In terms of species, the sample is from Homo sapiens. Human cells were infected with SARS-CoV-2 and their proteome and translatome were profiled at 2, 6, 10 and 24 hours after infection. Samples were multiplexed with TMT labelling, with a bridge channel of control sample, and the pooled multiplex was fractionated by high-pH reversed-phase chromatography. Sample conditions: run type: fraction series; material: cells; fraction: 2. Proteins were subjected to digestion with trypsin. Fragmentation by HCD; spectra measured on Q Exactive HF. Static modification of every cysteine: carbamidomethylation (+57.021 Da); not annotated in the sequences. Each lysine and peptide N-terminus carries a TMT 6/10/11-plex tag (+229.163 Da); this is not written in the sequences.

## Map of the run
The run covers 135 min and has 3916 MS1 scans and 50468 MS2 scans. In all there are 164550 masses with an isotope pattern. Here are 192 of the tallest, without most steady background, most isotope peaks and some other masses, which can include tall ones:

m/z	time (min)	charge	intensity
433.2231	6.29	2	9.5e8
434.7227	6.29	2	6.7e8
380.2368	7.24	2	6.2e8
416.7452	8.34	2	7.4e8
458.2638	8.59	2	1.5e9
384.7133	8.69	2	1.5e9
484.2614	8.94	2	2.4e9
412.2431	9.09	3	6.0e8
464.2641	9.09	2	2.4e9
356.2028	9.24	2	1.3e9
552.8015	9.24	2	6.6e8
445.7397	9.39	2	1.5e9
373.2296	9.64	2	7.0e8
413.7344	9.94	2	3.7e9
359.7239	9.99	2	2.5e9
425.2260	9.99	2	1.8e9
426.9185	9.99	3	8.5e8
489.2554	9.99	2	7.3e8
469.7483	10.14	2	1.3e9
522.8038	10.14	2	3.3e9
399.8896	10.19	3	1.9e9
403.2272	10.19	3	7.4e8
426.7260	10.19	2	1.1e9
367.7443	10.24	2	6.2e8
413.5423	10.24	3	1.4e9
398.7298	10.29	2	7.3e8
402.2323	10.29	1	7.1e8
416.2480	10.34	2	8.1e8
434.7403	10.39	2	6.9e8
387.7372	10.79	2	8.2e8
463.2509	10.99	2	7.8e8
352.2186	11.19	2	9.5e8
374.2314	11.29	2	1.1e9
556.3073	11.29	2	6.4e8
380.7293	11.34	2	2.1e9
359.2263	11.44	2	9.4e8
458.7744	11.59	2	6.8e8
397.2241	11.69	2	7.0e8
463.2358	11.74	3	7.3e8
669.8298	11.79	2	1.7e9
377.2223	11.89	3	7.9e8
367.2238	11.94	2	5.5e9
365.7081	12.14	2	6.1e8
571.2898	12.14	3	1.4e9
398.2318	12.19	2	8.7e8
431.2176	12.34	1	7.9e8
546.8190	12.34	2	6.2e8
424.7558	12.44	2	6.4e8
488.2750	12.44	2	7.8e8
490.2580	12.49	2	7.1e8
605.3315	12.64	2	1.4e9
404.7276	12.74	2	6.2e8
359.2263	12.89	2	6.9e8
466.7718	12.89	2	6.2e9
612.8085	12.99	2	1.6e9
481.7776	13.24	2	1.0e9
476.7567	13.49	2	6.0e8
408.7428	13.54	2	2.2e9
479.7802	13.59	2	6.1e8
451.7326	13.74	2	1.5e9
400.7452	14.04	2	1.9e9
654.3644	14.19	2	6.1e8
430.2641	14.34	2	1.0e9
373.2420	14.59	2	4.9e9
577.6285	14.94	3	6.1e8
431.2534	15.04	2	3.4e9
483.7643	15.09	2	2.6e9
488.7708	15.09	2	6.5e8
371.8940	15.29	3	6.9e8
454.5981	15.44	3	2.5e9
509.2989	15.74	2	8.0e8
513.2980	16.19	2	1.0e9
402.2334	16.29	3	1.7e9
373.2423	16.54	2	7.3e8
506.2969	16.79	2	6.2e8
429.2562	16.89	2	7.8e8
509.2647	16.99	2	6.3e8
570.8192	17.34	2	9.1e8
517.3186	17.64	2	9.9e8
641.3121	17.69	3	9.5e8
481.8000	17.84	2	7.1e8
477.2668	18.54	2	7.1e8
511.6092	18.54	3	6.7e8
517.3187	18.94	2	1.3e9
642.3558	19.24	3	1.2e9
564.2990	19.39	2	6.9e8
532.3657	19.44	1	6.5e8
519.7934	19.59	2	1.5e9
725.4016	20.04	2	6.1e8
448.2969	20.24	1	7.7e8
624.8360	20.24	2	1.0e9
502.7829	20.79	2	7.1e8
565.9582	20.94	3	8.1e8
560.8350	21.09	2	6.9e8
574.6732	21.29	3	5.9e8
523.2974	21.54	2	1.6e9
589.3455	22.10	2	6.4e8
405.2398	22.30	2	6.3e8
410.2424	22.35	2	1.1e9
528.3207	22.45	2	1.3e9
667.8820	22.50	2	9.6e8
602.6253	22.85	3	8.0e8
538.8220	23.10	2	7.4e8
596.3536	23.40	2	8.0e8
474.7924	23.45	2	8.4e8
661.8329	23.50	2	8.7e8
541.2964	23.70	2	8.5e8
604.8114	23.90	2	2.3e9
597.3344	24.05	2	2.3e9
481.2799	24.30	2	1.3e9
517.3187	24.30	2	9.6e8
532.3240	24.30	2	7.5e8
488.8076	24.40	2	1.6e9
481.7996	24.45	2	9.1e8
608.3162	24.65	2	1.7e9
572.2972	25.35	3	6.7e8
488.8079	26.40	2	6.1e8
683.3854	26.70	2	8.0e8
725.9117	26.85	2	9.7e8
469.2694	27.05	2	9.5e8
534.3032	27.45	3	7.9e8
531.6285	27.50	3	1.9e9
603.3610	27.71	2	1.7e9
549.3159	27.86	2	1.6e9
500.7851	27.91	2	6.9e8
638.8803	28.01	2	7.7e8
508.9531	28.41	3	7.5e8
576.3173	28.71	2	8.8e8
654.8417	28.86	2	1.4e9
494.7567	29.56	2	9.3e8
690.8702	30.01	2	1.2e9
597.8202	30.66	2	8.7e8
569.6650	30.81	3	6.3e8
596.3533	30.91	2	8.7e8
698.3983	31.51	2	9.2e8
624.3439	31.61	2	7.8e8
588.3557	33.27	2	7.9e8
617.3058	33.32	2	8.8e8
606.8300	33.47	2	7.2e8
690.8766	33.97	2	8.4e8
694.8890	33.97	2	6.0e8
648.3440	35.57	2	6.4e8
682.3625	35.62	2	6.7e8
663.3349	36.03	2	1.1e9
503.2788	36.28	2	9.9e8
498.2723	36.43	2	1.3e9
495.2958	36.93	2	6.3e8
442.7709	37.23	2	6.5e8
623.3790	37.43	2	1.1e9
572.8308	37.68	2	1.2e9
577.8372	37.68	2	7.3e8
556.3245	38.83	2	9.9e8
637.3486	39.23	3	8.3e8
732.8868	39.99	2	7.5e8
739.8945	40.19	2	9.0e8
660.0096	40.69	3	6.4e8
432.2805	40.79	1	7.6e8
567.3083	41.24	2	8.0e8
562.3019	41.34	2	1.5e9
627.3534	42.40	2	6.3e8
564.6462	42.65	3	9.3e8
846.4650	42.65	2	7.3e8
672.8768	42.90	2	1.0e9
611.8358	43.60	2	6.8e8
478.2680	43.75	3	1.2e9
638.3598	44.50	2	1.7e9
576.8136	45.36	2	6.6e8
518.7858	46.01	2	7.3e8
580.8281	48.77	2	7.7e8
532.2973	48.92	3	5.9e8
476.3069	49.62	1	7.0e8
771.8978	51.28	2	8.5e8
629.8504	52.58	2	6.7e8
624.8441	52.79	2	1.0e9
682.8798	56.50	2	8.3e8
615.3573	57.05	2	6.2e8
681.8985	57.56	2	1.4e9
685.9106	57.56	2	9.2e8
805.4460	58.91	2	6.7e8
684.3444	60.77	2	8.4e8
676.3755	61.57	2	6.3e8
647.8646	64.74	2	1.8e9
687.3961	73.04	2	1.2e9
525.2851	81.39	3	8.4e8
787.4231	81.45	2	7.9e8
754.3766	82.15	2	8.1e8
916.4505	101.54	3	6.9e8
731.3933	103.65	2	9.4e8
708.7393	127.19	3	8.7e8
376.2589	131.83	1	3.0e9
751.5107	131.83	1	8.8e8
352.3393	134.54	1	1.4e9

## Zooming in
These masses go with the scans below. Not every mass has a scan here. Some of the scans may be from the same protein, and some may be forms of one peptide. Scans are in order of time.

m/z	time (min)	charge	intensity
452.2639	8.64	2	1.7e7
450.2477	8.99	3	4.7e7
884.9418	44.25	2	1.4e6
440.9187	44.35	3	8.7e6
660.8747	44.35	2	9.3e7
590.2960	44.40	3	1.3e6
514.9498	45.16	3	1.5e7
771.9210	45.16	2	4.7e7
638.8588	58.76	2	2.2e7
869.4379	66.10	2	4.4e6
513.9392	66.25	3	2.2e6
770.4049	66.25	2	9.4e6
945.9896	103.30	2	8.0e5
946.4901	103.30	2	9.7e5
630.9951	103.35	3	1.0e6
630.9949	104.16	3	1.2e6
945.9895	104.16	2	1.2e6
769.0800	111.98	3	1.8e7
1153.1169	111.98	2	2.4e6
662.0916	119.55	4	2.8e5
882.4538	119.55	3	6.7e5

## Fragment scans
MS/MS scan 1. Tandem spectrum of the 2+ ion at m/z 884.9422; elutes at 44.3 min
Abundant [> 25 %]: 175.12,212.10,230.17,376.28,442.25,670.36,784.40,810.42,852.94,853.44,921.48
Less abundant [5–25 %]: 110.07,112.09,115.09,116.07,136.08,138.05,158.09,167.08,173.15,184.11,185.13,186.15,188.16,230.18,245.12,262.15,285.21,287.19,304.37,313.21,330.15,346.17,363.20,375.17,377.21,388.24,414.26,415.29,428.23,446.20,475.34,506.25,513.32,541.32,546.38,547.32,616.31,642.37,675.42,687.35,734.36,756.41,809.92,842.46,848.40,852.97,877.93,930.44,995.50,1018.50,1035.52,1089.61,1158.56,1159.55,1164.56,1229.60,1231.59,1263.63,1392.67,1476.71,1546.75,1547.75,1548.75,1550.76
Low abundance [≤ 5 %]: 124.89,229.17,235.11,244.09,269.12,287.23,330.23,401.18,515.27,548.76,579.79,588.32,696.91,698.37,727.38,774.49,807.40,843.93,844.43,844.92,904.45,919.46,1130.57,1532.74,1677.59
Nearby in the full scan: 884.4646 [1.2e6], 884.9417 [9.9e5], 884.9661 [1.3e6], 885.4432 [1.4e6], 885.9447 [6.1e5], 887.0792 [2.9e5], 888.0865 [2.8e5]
Proposed peptide: M[Oxidation]EVENPNYALTSR
Match probability: 99%
Other contenders: n/a
Source protein: Protein ITPRID2 (ITPRID2, P28290)
Interpreted peaks: 112.09 = imm. R-NH3 | 136.08 = imm. Y | 158.09 = y1-NH3+ | 175.12 = y1+ | 230.17 = cleaved tag | 245.12 = y2-NH3+ | 262.15 = y2+ | 346.17 = y3-NH3+ | 363.20 = y3+ | 377.21 = b1+ | 442.25 = b2-CH4SO+ | 506.25 = b2+ | 541.32 = b3-CH4SO+ | 547.32 = y5+ | 670.36 = b4-CH4SO+ | 734.36 = b4+ | 784.40 = b5-CH4SO+ | 807.40 = y7-NH3+ | 848.40 = b5+ | 852.94 = prec-CH4SO++ | 904.45 = y8-NH3+ | 921.48 = y8+ | 995.50 = b7-CH4SO+ | 1018.50 = y9-NH3+ | 1035.52 = y9+ | 1158.56 = b8-CH4SO+ | 1159.55 = b8-CH4SO+ isotope | 1164.56 = y10+ | 1229.60 = b9-CH4SO+ | 1263.63 = y11+ | 1392.67 = y12+

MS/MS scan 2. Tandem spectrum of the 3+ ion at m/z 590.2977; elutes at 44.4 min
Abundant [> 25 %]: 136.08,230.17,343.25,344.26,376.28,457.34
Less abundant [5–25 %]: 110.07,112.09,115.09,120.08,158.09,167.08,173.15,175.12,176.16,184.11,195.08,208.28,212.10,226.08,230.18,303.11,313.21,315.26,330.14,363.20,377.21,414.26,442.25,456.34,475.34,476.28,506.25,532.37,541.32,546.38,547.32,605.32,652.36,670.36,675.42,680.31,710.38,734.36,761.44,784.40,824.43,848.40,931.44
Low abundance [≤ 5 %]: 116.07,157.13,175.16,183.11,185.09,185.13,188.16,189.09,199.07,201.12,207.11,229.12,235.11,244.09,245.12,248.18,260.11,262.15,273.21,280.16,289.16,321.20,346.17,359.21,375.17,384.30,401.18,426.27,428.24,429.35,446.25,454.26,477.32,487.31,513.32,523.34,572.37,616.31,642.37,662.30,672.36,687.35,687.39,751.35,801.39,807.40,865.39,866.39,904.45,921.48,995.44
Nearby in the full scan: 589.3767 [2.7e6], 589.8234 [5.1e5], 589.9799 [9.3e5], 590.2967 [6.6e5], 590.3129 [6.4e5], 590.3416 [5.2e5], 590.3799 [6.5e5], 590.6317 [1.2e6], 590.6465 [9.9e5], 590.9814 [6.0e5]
The same neutral mass as scan 1, at another charge and at about the same time. Shared peaks include scan 1's b2+, b4+, b5+, y1+, y2+, y3+, y5+ and y8+.
Proposed peptide: M[Oxidation]EVENPNYALTSR
Match probability: 99%
Other contenders: n/a
Source protein: Protein ITPRID2 (ITPRID2, P28290)
Interpreted peaks: 112.09 = imm. R-NH3 | 136.08 = imm. Y | 158.09 = y1-NH3+ | 175.12 = y1+ | 230.17 = cleaved tag | 245.12 = y2-NH3+ | 262.15 = y2+ | 346.17 = y3-NH3+ | 363.20 = y3+ | 375.17 = int. PNY | 377.21 = b1+ | 442.25 = b2-CH4SO+ | 476.28 = y4+ | 506.25 = b2+ | 541.32 = b3-CH4SO+ | 547.32 = y5+ | 605.32 = b3+ | 670.36 = b4-CH4SO+ | 710.38 = y6+ | 734.36 = b4+ | 784.40 = b5-CH4SO+ | 807.40 = y7-NH3+ | 824.43 = y7+ | 848.40 = b5+ | 904.45 = y8-NH3+ | 921.48 = y8+

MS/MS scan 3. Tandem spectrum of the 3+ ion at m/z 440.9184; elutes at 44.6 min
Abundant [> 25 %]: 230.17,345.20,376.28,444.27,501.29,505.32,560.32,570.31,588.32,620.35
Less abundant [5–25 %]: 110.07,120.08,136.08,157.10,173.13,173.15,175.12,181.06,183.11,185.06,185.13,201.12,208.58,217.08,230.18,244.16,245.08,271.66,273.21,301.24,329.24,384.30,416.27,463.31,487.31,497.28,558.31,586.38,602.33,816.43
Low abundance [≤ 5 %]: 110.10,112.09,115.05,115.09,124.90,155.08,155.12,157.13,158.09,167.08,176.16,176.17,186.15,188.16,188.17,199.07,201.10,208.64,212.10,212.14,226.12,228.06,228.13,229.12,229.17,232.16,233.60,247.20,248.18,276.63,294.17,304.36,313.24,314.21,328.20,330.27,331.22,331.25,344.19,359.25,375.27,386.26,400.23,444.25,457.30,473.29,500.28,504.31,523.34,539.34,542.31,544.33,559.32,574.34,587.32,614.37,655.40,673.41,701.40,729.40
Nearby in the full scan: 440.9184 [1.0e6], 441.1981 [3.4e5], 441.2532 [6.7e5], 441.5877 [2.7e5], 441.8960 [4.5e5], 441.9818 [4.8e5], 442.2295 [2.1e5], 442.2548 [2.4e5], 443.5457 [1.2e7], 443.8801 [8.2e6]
Proposed peptide: DVGSLDEK
Match probability: 99%
Other contenders: n/a
Source protein: Protein S100-A13 (S100A13, Q99584)
Interpreted peaks: 157.10 = int. VG | 173.13 = int. SL-CO | 183.11 = int. SL-H2O | 201.12 = int. SL | 217.08 = int. DE-CO | 229.12 = int. LD | 230.17 = cleaved tag | 244.16 = y2-H2O++ | 245.08 = int. DE | 345.20 = b1+ | 359.25 = y1-NH3+ | 376.28 = y1+ | 416.27 = a2+ | 444.27 = b2+ | 473.29 = a3+ | 487.31 = y2-H2O+ | 501.29 = b3+ | 505.32 = y2+ | 560.32 = a4+ | 570.31 = b4-H2O+ | 588.32 = b4+ | 602.33 = y3-H2O+ | 620.35 = y3+ | 673.41 = a5+ | 701.40 = b5+ | 816.43 = b6+

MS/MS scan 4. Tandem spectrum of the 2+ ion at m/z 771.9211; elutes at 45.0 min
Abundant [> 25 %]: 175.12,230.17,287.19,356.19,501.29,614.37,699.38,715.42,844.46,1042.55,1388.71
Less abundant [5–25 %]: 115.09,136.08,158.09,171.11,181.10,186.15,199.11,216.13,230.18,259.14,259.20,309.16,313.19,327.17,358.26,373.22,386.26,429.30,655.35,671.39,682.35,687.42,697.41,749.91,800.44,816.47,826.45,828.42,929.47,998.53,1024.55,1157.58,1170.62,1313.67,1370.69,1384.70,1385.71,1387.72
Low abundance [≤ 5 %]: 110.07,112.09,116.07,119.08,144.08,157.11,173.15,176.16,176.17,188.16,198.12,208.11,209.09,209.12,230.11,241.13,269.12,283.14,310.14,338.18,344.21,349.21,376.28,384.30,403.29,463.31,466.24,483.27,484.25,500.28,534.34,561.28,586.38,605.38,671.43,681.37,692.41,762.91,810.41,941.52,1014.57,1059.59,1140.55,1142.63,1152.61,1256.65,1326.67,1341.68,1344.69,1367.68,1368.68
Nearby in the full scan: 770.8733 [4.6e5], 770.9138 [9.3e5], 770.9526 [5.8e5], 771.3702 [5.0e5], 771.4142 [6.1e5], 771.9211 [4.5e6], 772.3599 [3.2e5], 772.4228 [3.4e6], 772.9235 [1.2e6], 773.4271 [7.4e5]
Proposed peptide: GVDLTEPTQPTR
Match probability: 99%
Other contenders: n/a
Source protein: Ras-related protein Rab-5A (RAB5A, P20339)
Interpreted peaks: 112.09 = imm. R-NH3 | 157.11 = y1-H2O+ | 158.09 = y1-NH3+ | 171.11 = int. PT-CO | 175.12 = y1+ | 181.10 = int. PT-H2O | 199.11 = int. PT | 230.11 = int. TQ | 230.17 = cleaved tag | 259.14 = y2-NH3+ | 259.20 = a1+ | 287.19 = b1+ | 309.16 = int. PTQ-H2O | 327.17 = int. PTQ | 356.19 = y3-NH3+ | 358.26 = a2+ | 373.22 = y3+ | 386.26 = b2+ | 483.27 = y4-H2O+ | 484.25 = y4-NH3+ | 501.29 = b3+ | 586.38 = a4+ | 614.37 = b4+ | 681.37 = y6-H2O+ | 682.35 = y6-NH3+ | 687.42 = a5+ | 697.41 = b5-H2O+ | 699.38 = y6+ | 715.42 = b5+ | 762.91 = prec-H2O++ | 810.41 = y7-H2O+ | 816.47 = a6+ | 826.45 = b6-H2O+ | 828.42 = y7+ | 844.46 = b6+ | 929.47 = y8+ | 941.52 = b7+ | 1014.57 = a8+ | 1024.55 = b8-H2O+ | 1042.55 = b8+ | 1140.55 = y10-NH3+ | 1142.63 = a9+ | 1152.61 = b9-H2O+ | 1157.58 = y10+ | 1170.62 = b9+ | 1256.65 = y11+

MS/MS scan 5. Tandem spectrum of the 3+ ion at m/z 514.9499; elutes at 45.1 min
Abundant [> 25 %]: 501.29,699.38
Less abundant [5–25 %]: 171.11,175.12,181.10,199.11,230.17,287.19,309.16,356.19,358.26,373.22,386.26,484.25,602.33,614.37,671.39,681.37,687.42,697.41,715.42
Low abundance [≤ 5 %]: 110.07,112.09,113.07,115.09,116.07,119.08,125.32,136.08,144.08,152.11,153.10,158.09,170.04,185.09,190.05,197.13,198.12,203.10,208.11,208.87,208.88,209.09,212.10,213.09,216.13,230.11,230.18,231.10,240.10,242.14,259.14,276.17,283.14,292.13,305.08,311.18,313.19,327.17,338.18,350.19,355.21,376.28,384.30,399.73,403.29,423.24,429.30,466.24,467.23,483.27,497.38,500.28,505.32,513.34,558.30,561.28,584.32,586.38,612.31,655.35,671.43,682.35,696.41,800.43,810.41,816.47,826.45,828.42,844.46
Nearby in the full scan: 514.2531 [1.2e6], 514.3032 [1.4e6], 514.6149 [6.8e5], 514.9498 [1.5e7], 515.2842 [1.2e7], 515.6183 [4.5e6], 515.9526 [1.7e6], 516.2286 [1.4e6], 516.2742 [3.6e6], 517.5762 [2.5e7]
Same neutral mass as scan 4, in a different charge state and at about the same time. Recurring here: that scan's b3+, b4+, b5+, b6+, y1+, y3+, y6+ and y7+.
Proposed peptide: GVDLTEPTQPTR
Match probability: 99%
Other contenders: n/a
Source protein: Ras-related protein Rab-5A (RAB5A, P20339)
Interpreted peaks: 112.09 = imm. R-NH3 | 158.09 = y1-NH3+ | 171.11 = int. PT-CO | 175.12 = y1+ | 181.10 = int. PT-H2O | 199.11 = int. PT | 203.10 = int. TE-CO | 212.10 = int. TQ-H2O | 213.09 = int. TE-H2O | 230.11 = int. TQ | 230.17 = cleaved tag | 231.10 = int. TE | 242.14 = y4-H2O++ | 259.14 = y2-NH3+ | 276.17 = y2+ | 287.19 = b1+ | 309.16 = int. PTQ-H2O | 327.17 = int. PTQ | 350.19 = y6++ | 355.21 = y3-H2O+ | 356.19 = y3-NH3+ | 358.26 = a2+ | 373.22 = y3+ | 386.26 = b2+ | 483.27 = y4-H2O+ | 484.25 = y4-NH3+ | 501.29 = b3+ | 584.32 = y5-H2O+ | 586.38 = a4+ | 602.33 = y5+ | 614.37 = b4+ | 681.37 = y6-H2O+ | 682.35 = y6-NH3+ | 687.42 = a5+ | 697.41 = b5-H2O+ | 699.38 = y6+ | 715.42 = b5+ | 810.41 = y7-H2O+ | 816.47 = a6+ | 826.45 = b6-H2O+ | 828.42 = y7+ | 844.46 = b6+

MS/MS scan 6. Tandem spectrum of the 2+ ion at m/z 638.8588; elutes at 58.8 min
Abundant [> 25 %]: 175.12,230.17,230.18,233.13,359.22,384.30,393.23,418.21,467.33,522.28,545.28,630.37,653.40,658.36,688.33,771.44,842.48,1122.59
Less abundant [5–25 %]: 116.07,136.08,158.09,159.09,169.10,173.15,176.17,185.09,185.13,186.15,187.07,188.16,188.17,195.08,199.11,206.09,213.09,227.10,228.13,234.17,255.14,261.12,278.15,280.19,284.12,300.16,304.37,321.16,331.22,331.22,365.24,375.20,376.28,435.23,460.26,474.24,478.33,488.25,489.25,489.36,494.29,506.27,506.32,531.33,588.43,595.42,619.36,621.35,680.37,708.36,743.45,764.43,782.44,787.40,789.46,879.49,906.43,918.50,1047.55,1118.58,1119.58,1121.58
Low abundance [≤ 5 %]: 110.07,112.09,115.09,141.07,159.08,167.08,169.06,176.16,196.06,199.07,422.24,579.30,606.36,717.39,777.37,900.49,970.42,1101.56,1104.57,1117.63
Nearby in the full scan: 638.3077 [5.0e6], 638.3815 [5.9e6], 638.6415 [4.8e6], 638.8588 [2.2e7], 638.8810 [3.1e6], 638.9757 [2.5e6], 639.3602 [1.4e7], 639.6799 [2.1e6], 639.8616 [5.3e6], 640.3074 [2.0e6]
Proposed peptide: EEGLLAPYR
Match probability: 99%
Other contenders: n/a
Source protein: Peroxisomal membrane protein PMP34 (SLC25A17, O43808)
Interpreted peaks: 112.09 = imm. R-NH3 | 136.08 = imm. Y | 158.09 = y1-NH3+ | 175.12 = y1+ | 230.17 = cleaved tag | 300.16 = int. EGL | 321.16 = y2-NH3+ | 331.22 = a1+ | 418.21 = y3-NH3+ | 435.23 = y3+ | 460.26 = a2+ | 488.25 = b2+ | 489.25 = y4-NH3+ | 506.27 = y4+ | 545.28 = b3+ | 619.36 = y5+ | 630.37 = a4+ | 658.36 = b4+ | 743.45 = a5+ | 771.44 = b5+ | 789.46 = y7+ | 842.48 = b6+ | 900.49 = y8-H2O+ | 918.50 = y8+

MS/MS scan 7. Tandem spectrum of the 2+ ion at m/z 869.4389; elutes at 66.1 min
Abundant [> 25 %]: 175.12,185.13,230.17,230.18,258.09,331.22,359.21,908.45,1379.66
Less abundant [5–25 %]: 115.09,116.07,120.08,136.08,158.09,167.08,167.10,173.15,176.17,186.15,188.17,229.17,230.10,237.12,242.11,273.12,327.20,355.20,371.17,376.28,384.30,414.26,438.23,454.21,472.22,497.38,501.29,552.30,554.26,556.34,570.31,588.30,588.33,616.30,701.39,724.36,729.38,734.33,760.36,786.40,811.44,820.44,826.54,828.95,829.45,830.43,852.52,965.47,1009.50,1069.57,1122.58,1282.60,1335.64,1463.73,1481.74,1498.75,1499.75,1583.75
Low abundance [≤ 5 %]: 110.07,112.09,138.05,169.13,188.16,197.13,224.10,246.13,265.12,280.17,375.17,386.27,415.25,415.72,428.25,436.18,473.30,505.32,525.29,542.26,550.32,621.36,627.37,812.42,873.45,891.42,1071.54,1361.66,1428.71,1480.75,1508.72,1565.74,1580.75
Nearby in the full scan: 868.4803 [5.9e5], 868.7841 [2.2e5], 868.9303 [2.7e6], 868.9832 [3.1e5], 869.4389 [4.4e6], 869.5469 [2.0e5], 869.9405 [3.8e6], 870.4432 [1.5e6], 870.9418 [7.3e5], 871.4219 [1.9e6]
Proposed peptide: EPCITPSGITYDR
Match probability: 99%
Other contenders: n/a
Source protein: E3 ubiquitin-protein ligase CHIP (STUB1, Q9UNE7)
Interpreted peaks: 112.09 = imm. R-NH3 | 136.08 = imm. Y | 158.09 = y1-NH3+ | 175.12 = y1+ | 224.10 = int. PSG-H2O | 230.17 = cleaved tag | 242.11 = int. PSG | 273.12 = y2-NH3+ | 331.22 = a1+ | 355.20 = int. PSGI | 359.21 = b1+ | 371.17 = int. PCI | 375.17 = int. CIT | 436.18 = y3-NH3+ | 472.22 = int. PCIT | 554.26 = y4+ | 588.30 = a3+ | 616.30 = b3+ | 701.39 = a4+ | 724.36 = y6+ | 729.38 = b4+ | 812.42 = b5-H2O+ | 830.43 = b5+ | 891.42 = y8-NH3+ | 908.45 = y8+ | 1009.50 = y9+ | 1071.54 = b8+ | 1122.58 = y10+ | 1282.60 = y11+ | 1361.66 = y12-H2O+ | 1379.66 = y12+

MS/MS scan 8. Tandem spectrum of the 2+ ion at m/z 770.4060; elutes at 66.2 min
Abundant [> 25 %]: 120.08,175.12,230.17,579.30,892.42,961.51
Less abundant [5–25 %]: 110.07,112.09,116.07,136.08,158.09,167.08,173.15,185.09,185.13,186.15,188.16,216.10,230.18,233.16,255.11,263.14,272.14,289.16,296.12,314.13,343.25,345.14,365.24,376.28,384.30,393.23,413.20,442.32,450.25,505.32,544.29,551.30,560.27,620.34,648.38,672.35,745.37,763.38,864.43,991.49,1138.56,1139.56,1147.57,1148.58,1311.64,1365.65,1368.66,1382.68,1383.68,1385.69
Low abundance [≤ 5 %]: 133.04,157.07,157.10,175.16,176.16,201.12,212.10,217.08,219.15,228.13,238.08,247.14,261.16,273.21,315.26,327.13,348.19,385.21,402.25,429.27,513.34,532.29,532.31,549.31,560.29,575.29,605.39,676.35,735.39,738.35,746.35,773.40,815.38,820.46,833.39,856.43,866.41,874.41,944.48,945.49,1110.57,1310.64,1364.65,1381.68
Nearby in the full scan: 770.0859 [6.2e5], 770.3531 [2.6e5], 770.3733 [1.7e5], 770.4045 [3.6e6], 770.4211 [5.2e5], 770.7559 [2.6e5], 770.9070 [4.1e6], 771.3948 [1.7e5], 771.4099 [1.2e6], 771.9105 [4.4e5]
Proposed peptide: YGEPSEVFINR
Match probability: 99%
Other contenders: n/a
Source protein: Paraspeckle component 1 (PSPC1, Q8WXF1)
Interpreted peaks: 112.09 = imm. R-NH3 | 120.08 = imm. F | 136.08 = imm. Y | 157.10 = int. PS-CO | 158.09 = y1-NH3+ | 167.08 = int. PS-H2O | 175.12 = y1+ | 185.09 = int. PS | 217.08 = int. SE | 219.15 = int. VF-CO | 228.13 = int. IN | 230.17 = cleaved tag | 233.16 = int. FI-CO | 247.14 = int. VF | 261.16 = int. FI | 272.14 = y2-NH3+ | 289.16 = y2+ | 296.12 = int. EPS-H2O | 314.13 = int. EPS | 365.24 = a1+ | 393.23 = b1+ | 402.25 = y3+ | 413.20 = int. PSEV | 450.25 = b2+ | 532.29 = y4-NH3+ | 549.31 = y4+ | 551.30 = a3+ | 560.27 = int. PSEVF | 579.30 = b3+ | 648.38 = y5+ | 676.35 = b4+ | 735.39 = a5+ | 745.37 = b5-H2O+ | 763.38 = b5+ | 864.43 = a6+ | 874.41 = b6-H2O+ | 892.42 = b6+ | 944.48 = y8-NH3+ | 945.49 = y8-NH3+ isotope | 961.51 = y8+ | 991.49 = b7+ | 1110.57 = a8+ | 1138.56 = b8+ | 1139.56 = b8+ isotope | 1147.57 = y10+

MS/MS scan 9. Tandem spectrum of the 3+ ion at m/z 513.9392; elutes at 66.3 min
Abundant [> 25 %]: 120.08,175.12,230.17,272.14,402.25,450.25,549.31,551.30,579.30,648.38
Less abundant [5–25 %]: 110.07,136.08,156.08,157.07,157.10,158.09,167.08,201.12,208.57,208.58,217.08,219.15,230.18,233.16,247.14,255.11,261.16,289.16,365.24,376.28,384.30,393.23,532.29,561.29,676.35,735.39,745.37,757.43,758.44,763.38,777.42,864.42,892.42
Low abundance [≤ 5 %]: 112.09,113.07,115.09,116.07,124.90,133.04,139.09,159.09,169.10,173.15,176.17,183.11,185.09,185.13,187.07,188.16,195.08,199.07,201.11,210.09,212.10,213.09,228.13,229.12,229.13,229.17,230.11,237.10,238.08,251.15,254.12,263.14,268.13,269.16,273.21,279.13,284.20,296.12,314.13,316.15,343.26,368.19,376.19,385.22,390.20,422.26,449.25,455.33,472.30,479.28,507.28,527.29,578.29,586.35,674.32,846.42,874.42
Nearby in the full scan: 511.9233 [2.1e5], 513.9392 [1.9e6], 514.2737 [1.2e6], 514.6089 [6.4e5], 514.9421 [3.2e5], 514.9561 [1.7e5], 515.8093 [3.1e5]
Same neutral mass as scan 8, at another charge and at about the same time. Shared peaks include that scan's b4+, b5+, b6+, y1+, y2+, y3+, y4+ and y5+.
Proposed peptide: YGEPSEVFINR
Match probability: 99%
Other contenders: n/a
Source protein: Paraspeckle component 1 (PSPC1, Q8WXF1)
Interpreted peaks: 112.09 = imm. R-NH3 | 120.08 = imm. F | 136.08 = imm. Y | 157.10 = int. PS-CO | 158.09 = y1-NH3+ | 167.08 = int. PS-H2O | 175.12 = y1+ | 185.09 = int. PS | 187.07 = int. GE | 199.07 = int. SE-H2O | 201.12 = int. EV-CO | 217.08 = int. SE | 219.15 = int. VF-CO | 228.13 = int. IN | 229.12 = int. EV | 230.17 = cleaved tag | 233.16 = int. FI-CO | 247.14 = int. VF | 261.16 = int. FI | 272.14 = y2-NH3+ | 289.16 = y2+ | 296.12 = int. EPS-H2O | 314.13 = int. EPS | 316.15 = int. SEV | 365.24 = a1+ | 376.19 = int. EVF | 385.22 = y3-NH3+ | 393.23 = b1+ | 402.25 = y3+ | 422.26 = a2+ | 450.25 = b2+ | 532.29 = y4-NH3+ | 549.31 = y4+ | 551.30 = a3+ | 561.29 = b3-H2O+ | 579.30 = b3+ | 648.38 = y5+ | 676.35 = b4+ | 735.39 = a5+ | 745.37 = b5-H2O+ | 763.38 = b5+ | 777.42 = y6+ | 874.42 = b6-H2O+ | 892.42 = b6+

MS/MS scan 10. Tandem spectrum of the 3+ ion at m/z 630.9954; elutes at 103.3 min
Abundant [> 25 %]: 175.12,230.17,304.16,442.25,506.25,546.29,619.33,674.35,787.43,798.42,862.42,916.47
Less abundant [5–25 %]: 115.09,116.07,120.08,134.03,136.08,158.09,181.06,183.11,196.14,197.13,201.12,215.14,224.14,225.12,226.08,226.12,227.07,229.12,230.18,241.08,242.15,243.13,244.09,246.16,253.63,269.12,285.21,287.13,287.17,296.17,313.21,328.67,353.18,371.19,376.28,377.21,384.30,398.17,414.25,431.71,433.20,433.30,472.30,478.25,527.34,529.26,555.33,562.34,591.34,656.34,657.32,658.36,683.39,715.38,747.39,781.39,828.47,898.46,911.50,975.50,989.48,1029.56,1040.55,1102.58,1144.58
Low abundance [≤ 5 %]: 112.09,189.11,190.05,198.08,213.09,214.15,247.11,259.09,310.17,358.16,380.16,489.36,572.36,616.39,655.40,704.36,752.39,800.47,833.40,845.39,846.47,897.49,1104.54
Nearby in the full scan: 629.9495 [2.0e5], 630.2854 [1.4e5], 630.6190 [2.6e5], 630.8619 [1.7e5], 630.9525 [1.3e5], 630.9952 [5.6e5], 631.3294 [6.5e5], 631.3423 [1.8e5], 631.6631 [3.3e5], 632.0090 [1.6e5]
Proposed peptide: M[Oxidation]ELQDLELQLEER
Match probability: 99%
Other contenders: n/a
Source protein: Protein ITPRID2 (ITPRID2, P28290)
Interpreted peaks: 112.09 = imm. R-NH3 | 158.09 = y1-NH3+ | 175.12 = y1+ | 201.12 = int. DL-CO | 214.15 = int. LQ-CO | 215.14 = int. EL-CO | 225.12 = int. EL-H2O | 229.12 = int. DL | 230.17 = cleaved tag | 241.08 = int. EE-H2O | 242.15 = int. LQ | 243.13 = int. EL | 244.09 = int. QD | 259.09 = int. EE | 287.13 = y2-NH3+ | 304.16 = y2+ | 328.67 = y5-H2O++ | 353.18 = int. ELQ-H2O | 358.16 = int. DLE | 371.19 = int. ELQ | 377.21 = b1+ | 433.20 = y3+ | 442.25 = b2-CH4SO+ | 478.25 = a2+ | 506.25 = b2+ | 529.26 = y4-NH3+ | 546.29 = y4+ | 555.33 = b3-CH4SO+ | 591.34 = a3+ | 619.33 = b3+ | 656.34 = y5-H2O+ | 657.32 = y5-NH3+ | 674.35 = y5+ | 683.39 = b4-CH4SO+ | 747.39 = b4+ | 787.43 = y6+ | 798.42 = b5-CH4SO+ | 845.39 = b5-NH3+ | 862.42 = b5+ | 898.46 = y7-H2O+ | 911.50 = b6-CH4SO+ | 916.47 = y7+ | 975.50 = b6+ | 1029.56 = y8+ | 1040.55 = b7-CH4SO+ | 1104.54 = b7+ | 1144.58 = y9+

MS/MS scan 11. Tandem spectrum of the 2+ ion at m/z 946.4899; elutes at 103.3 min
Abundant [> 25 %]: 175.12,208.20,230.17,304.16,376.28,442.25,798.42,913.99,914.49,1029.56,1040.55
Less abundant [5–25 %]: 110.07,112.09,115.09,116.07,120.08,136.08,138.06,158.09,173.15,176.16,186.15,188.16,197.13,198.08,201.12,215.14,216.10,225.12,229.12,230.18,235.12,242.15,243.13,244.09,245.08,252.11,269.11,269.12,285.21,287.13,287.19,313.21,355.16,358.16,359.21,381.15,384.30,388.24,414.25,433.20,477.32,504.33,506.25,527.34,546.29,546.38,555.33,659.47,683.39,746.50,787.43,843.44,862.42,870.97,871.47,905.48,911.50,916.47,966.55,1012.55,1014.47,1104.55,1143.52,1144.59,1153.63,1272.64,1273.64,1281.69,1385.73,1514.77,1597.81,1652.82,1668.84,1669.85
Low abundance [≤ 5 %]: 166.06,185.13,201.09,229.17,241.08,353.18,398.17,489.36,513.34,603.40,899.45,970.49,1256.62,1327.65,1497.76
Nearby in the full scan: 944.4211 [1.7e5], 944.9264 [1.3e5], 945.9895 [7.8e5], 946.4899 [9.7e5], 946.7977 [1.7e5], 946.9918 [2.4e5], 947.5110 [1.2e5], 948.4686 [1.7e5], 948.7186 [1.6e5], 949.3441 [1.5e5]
Proposed peptide: M[Oxidation]ELQDLELQLEER with an M+1 precursor
Match probability: 99%
Other contenders: n/a
Source protein: Protein ITPRID2 (ITPRID2, P28290)
Interpreted peaks: 112.09 = imm. R-NH3 | 158.09 = y1-NH3+ | 175.12 = y1+ | 230.17 = cleaved tag | 287.13 = y2-NH3+ | 304.16 = y2+ | 358.16 = int. DLE | 433.20 = y3+ | 442.25 = b2-CH4SO+ | 506.25 = b2+ | 546.29 = y4+ | 555.33 = b3-CH4SO+ | 683.39 = b4-CH4SO+ | 787.43 = y6+ | 798.42 = b5-CH4SO+ | 862.42 = b5+ | 899.45 = y7-NH3+ | 911.50 = b6-CH4SO+ | 913.99 = prec-CH4SO++ | 914.49 = prec-CH4SO++ isotope | 916.47 = y7+ | 1029.56 = y8+ | 1040.55 = b7-CH4SO+ | 1104.55 = b7+ | 1144.59 = y9+ | 1153.63 = b8-CH4SO+ | 1272.64 = y10+ | 1273.64 = y10+ isotope | 1281.69 = b9-CH4SO+ | 1385.73 = y11+ | 1497.76 = y12-NH3+ | 1514.77 = y12+

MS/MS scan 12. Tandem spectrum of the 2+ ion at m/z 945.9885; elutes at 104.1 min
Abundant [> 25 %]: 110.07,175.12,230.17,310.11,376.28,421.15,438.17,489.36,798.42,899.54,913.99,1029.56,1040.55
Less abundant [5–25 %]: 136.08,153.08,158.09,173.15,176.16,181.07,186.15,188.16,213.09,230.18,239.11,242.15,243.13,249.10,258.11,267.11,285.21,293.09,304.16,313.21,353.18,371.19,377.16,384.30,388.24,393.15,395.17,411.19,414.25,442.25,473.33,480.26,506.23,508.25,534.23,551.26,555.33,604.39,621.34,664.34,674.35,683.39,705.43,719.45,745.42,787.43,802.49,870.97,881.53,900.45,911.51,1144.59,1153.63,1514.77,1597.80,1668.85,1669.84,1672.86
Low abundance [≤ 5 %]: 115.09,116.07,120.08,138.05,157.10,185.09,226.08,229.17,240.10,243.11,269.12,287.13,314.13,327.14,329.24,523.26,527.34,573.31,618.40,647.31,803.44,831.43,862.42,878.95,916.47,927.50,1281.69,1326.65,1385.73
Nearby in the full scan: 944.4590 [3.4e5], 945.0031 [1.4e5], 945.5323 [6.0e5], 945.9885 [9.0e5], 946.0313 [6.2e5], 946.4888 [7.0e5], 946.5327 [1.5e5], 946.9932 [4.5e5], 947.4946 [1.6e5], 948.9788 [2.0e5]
Same neutral mass as scan 10, in a different charge state. Shared peaks include scan 10's b5+, y1+, y2+, y5+, y6+, y7+, y8+ and y9+.
Proposed peptide: M[Oxidation]ELQDLELQLEER
Match probability: 90%
Other contenders: n/a
Source protein: Protein ITPRID2 (ITPRID2, P28290)
Interpreted peaks: 158.09 = y1-NH3+ | 175.12 = y1+ | 230.17 = cleaved tag | 287.13 = y2-NH3+ | 304.16 = y2+ | 442.25 = b2-CH4SO+ | 555.33 = b3-CH4SO+ | 674.35 = y5+ | 683.39 = b4-CH4SO+ | 787.43 = y6+ | 798.42 = b5-CH4SO+ | 862.42 = b5+ | 911.51 = b6-CH4SO+ | 913.99 = prec-CH4SO++ | 916.47 = y7+ | 1029.56 = y8+ | 1040.55 = b7-CH4SO+ | 1144.59 = y9+ | 1153.63 = b8-CH4SO+ | 1281.69 = b9-CH4SO+ | 1385.73 = y11+ | 1514.77 = y12+

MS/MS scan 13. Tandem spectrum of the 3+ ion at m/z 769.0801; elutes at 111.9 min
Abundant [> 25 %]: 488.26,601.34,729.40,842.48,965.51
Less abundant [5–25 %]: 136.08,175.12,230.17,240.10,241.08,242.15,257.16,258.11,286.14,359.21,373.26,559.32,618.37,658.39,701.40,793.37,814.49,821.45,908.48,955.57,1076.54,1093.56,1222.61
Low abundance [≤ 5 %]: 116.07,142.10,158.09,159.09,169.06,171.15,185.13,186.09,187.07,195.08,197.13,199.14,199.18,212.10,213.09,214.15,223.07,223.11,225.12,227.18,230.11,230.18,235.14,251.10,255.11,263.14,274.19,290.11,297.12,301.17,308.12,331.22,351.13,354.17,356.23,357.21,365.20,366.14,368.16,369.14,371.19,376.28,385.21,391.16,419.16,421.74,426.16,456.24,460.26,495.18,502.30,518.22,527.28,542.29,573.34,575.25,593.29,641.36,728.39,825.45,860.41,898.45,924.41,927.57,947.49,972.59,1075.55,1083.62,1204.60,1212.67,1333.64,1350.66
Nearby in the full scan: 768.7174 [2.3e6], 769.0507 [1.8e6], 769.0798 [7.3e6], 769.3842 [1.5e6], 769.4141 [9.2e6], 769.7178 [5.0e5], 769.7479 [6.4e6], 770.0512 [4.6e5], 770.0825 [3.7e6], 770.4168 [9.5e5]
Proposed peptide: EELQLLQEQGSYVGEVVR
Match probability: 99%
Other contenders: n/a
Source protein: 26S proteasome regulatory subunit 8 (PSMC5, P62195)
Interpreted peaks: 136.08 = imm. Y | 158.09 = y1-NH3+ | 169.06 = int. GE-H2O | 171.15 = int. VV-CO | 175.12 = y1+ | 186.09 = int. QG | 187.07 = int. GE | 199.14 = int. VV | 199.18 = int. LL-CO | 214.15 = int. LQ-CO | 223.11 = int. SY-CO | 227.18 = int. LL | 230.11 = int. QE-CO | 230.17 = cleaved tag | 235.14 = int. YV-CO | 240.10 = int. QE-H2O | 242.15 = int. LQ | 251.10 = int. SY | 257.16 = y2-NH3+ | 258.11 = int. QE | 263.14 = int. YV | 274.19 = y2+ | 286.14 = int. VGE | 290.11 = int. GSY-H2O | 308.12 = int. GSY | 331.22 = a1+ | 356.23 = y3-NH3+ | 359.21 = b1+ | 371.19 = int. ELQ | 373.26 = y3+ | 385.21 = int. VGEV | 460.26 = a2+ | 488.26 = b2+ | 502.30 = y4+ | 542.29 = y5-NH3+ | 559.32 = y5+ | 573.34 = a3+ | 601.34 = b3+ | 641.36 = y6-NH3+ | 658.39 = y6+ | 701.40 = a4+ | 729.40 = b4+ | 814.49 = a5+ | 821.45 = y7+ | 825.45 = b5-NH3+ | 842.48 = b5+ | 908.48 = y8+ | 927.57 = a6+ | 947.49 = y9-H2O+ | 955.57 = b6+ | 965.51 = y9+ | 1075.55 = y10-H2O+ | 1076.54 = y10-NH3+ | 1083.62 = b7+ | 1093.56 = y10+ | 1204.60 = y11-H2O+ | 1212.67 = b8+ | 1222.61 = y11+ | 1333.64 = y12-NH3+ | 1350.66 = y12+

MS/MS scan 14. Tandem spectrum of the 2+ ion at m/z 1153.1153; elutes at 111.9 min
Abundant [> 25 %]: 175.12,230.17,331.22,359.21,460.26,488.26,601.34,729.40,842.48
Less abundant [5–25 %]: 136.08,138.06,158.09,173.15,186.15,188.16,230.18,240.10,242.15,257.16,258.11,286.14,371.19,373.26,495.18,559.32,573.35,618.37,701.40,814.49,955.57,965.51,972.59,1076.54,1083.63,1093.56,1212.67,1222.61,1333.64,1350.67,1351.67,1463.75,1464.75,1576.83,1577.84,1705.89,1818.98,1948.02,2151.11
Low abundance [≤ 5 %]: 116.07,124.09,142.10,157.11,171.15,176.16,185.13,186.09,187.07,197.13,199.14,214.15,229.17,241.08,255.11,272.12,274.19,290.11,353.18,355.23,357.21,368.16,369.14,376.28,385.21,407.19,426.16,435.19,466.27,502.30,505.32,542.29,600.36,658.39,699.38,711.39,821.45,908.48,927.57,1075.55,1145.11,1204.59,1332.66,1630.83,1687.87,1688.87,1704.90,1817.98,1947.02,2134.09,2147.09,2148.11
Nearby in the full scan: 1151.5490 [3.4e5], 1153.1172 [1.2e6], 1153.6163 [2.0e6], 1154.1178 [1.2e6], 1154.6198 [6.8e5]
The same neutral mass as scan 13, in a different charge state and at about the same time. Shared peaks include scan 13's y5+, y6+, y7+, y8+, y9+, y10+, y11+ and y12+.
Proposed peptide: EELQLLQEQGSYVGEVVR
Match probability: 99%
Other contenders: n/a
Source protein: 26S proteasome regulatory subunit 8 (PSMC5, P62195)
Interpreted peaks: 136.08 = imm. Y | 157.11 = y1-H2O+ | 158.09 = y1-NH3+ | 171.15 = int. VV-CO | 175.12 = y1+ | 186.09 = int. QG | 187.07 = int. GE | 199.14 = int. VV | 214.15 = int. LQ-CO | 230.17 = cleaved tag | 240.10 = int. QE-H2O | 242.15 = int. LQ | 257.16 = y2-NH3+ | 258.11 = int. QE | 274.19 = y2+ | 286.14 = int. VGE | 331.22 = a1+ | 353.18 = int. ELQ-H2O | 355.23 = int. LQL | 359.21 = b1+ | 371.19 = int. ELQ | 373.26 = y3+ | 385.21 = int. VGEV | 407.19 = int. GSYV | 460.26 = a2+ | 488.26 = b2+ | 502.30 = y4+ | 542.29 = y5-NH3+ | 559.32 = y5+ | 573.35 = a3+ | 601.34 = b3+ | 658.39 = y6+ | 701.40 = a4+ | 711.39 = b4-H2O+ | 729.40 = b4+ | 814.49 = a5+ | 821.45 = y7+ | 842.48 = b5+ | 908.48 = y8+ | 927.57 = a6+ | 955.57 = b6+ | 965.51 = y9+ | 1075.55 = y10-H2O+ | 1076.54 = y10-NH3+ | 1083.63 = b7+ | 1093.56 = y10+ | 1204.59 = y11-H2O+ | 1212.67 = b8+ | 1222.61 = y11+ | 1332.66 = y12-H2O+ | 1333.64 = y12-NH3+ | 1350.67 = y12+ | 1351.67 = y12+ isotope | 1463.75 = y13+ | 1464.75 = y13+ isotope | 1576.83 = y14+ | 1577.84 = y14+ isotope | 1630.83 = b12-NH3+ | 1687.87 = y15-NH3+ | 1688.87 = y15-NH3+ isotope | 1704.90 = y15+ | 1705.89 = y15+ isotope | 1817.98 = y16+ | 1818.98 = y16+ isotope | 1947.02 = y17+ | 1948.02 = y17+ isotope

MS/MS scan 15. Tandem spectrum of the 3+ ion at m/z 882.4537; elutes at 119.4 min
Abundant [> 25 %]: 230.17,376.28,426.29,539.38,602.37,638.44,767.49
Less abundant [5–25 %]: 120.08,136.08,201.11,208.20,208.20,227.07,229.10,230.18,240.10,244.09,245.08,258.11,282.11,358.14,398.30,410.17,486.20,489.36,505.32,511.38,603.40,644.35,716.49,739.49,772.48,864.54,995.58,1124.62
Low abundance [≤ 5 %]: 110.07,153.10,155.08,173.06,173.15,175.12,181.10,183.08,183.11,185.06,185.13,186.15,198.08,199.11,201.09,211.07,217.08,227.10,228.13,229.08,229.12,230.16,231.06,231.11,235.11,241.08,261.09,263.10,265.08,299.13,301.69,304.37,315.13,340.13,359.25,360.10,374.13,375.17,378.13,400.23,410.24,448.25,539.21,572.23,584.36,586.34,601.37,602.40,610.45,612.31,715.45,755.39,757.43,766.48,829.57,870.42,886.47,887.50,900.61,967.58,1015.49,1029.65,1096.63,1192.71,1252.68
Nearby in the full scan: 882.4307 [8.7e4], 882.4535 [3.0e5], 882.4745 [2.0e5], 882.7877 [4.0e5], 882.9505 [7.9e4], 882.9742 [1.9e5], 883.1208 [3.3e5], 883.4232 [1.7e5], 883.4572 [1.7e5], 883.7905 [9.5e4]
Proposed peptide: PVIVEPMEQFDDEDGLPEK
Match probability: 99%
Other contenders: n/a
Source protein: Paraspeckle component 1 (PSPC1, Q8WXF1)
Interpreted peaks: 120.08 = imm. F | 173.06 = int. DG | 199.11 = int. EP-CO | 201.11 = int. PM-CO | 217.08 = int. DE-CO | 227.07 = int. DE-H2O | 227.10 = int. EP | 229.10 = int. PM | 229.12 = int. VE | 230.17 = cleaved tag | 231.06 = int. DD | 235.11 = int. FD-CO | 240.10 = int. EQ-H2O | 245.08 = int. DE | 258.11 = int. EQ | 261.09 = int. ME | 263.10 = int. FD | 301.69 = y3++ | 340.13 = int. EPM-H2O | 358.14 = int. EPM | 359.25 = y1-NH3+ | 360.10 = int. DDE | 376.28 = y1+ | 378.13 = int. FDD | 398.30 = a2+ | 426.29 = b2+ | 486.20 = int. PMEQ | 505.32 = y2+ | 511.38 = a3+ | 539.38 = b3+ | 584.36 = y3-H2O+ | 602.37 = y3+ | 610.45 = a4+ | 638.44 = b4+ | 715.45 = y4+ | 739.49 = a5+ | 767.49 = b5+ | 772.48 = y5+ | 864.54 = b6+ | 887.50 = y6+ | 967.58 = a7+ | 995.58 = b7+ | 1096.63 = a8+ | 1124.62 = b8+ | 1252.68 = b9+

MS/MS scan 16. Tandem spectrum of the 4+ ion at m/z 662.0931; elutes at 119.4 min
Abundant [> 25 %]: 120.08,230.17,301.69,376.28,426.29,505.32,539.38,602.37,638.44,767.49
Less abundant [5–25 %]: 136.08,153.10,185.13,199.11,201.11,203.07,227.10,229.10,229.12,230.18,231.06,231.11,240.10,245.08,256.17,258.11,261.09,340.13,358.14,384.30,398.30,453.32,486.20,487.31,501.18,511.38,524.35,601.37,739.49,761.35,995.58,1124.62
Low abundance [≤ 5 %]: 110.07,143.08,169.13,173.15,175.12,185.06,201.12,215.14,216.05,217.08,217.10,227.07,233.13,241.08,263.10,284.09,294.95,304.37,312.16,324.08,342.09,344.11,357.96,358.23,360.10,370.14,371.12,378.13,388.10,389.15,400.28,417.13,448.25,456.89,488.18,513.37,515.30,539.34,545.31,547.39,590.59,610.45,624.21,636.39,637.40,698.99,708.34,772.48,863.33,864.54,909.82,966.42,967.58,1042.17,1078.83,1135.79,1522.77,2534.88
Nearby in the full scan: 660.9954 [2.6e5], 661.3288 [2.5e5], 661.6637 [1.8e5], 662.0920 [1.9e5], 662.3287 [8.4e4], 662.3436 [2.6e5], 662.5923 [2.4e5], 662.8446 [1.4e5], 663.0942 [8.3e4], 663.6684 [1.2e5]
Same neutral mass as scan 15, in a different charge state and at about the same time. Shared peaks include that scan's b6+, b7+, b8+, y1+, y2+, y3+, y3++ and y5+.
Proposed peptide: PVIVEPMEQFDDEDGLPEK
Match probability: 99%
Other contenders: n/a
Source protein: Paraspeckle component 1 (PSPC1, Q8WXF1)
Interpreted peaks: 120.08 = imm. F | 199.11 = int. EP-CO | 201.11 = int. PM-CO | 201.12 = int. VE-CO | 203.07 = int. DD-CO | 217.08 = int. DE-CO | 227.07 = int. DE-H2O | 227.10 = int. EP | 229.10 = int. PM | 229.12 = int. VE | 230.17 = cleaved tag | 231.06 = int. DD | 240.10 = int. EQ-H2O | 245.08 = int. DE | 258.11 = int. EQ | 261.09 = int. ME | 263.10 = int. FD | 301.69 = y3++ | 340.13 = int. EPM-H2O | 342.09 = int. DDE-H2O | 358.14 = int. EPM | 358.23 = y4++ | 360.10 = int. DDE | 376.28 = y1+ | 378.13 = int. FDD | 389.15 = int. MEQ | 398.30 = a2+ | 417.13 = int. DEDG | 426.29 = b2+ | 486.20 = int. PMEQ | 487.31 = y2-H2O+ | 505.32 = y2+ | 511.38 = a3+ | 539.38 = b3+ | 602.37 = y3+ | 610.45 = a4+ | 638.44 = b4+ | 739.49 = a5+ | 767.49 = b5+ | 772.48 = y5+ | 864.54 = b6+ | 967.58 = a7+ | 995.58 = b7+ | 1124.62 = b8+

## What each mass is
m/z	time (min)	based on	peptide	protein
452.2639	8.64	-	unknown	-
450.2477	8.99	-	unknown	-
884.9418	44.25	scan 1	M[Oxidation]EVENPNYALTSR	ITPRID2
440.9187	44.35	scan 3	DVGSLDEK	S100A13
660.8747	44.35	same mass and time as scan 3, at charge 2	DVGSLDEK	S100A13
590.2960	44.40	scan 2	M[Oxidation]EVENPNYALTSR	ITPRID2
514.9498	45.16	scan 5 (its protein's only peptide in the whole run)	GVDLTEPTQPTR	RAB5A (rests on one peptide)
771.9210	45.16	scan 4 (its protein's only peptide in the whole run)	GVDLTEPTQPTR	RAB5A (rests on one peptide)
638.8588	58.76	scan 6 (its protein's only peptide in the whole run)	EEGLLAPYR	SLC25A17 (rests on one peptide)
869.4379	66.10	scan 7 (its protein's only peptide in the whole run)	EPCITPSGITYDR	STUB1 (rests on one peptide)
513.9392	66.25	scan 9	YGEPSEVFINR	PSPC1
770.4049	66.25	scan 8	YGEPSEVFINR	PSPC1
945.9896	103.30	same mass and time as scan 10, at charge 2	M[Oxidation]ELQDLELQLEER	ITPRID2
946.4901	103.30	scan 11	M[Oxidation]ELQDLELQLEER with an M+1 precursor	ITPRID2
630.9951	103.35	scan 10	M[Oxidation]ELQDLELQLEER	ITPRID2
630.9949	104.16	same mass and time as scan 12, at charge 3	M[Oxidation]ELQDLELQLEER	ITPRID2
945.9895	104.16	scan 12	M[Oxidation]ELQDLELQLEER	ITPRID2
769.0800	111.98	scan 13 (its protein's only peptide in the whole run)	EELQLLQEQGSYVGEVVR	PSMC5 (rests on one peptide)
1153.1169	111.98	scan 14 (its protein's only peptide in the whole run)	EELQLLQEQGSYVGEVVR	PSMC5 (rests on one peptide)
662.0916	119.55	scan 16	PVIVEPMEQFDDEDGLPEK	PSPC1
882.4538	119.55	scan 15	PVIVEPMEQFDDEDGLPEK	PSPC1

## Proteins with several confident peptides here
- Scans 1, 2, 10, 11 and 12: 2 peptides of Protein ITPRID2 (ITPRID2, P28290). These scans cover residues 227-239 and 1013-1025 of its 1259 residues.
- Scans 8, 9, 15 and 16: 2 peptides of Paraspeckle component 1 (PSPC1, Q8WXF1). These scans cover residues 105-115 and 229-247 of its 523 residues.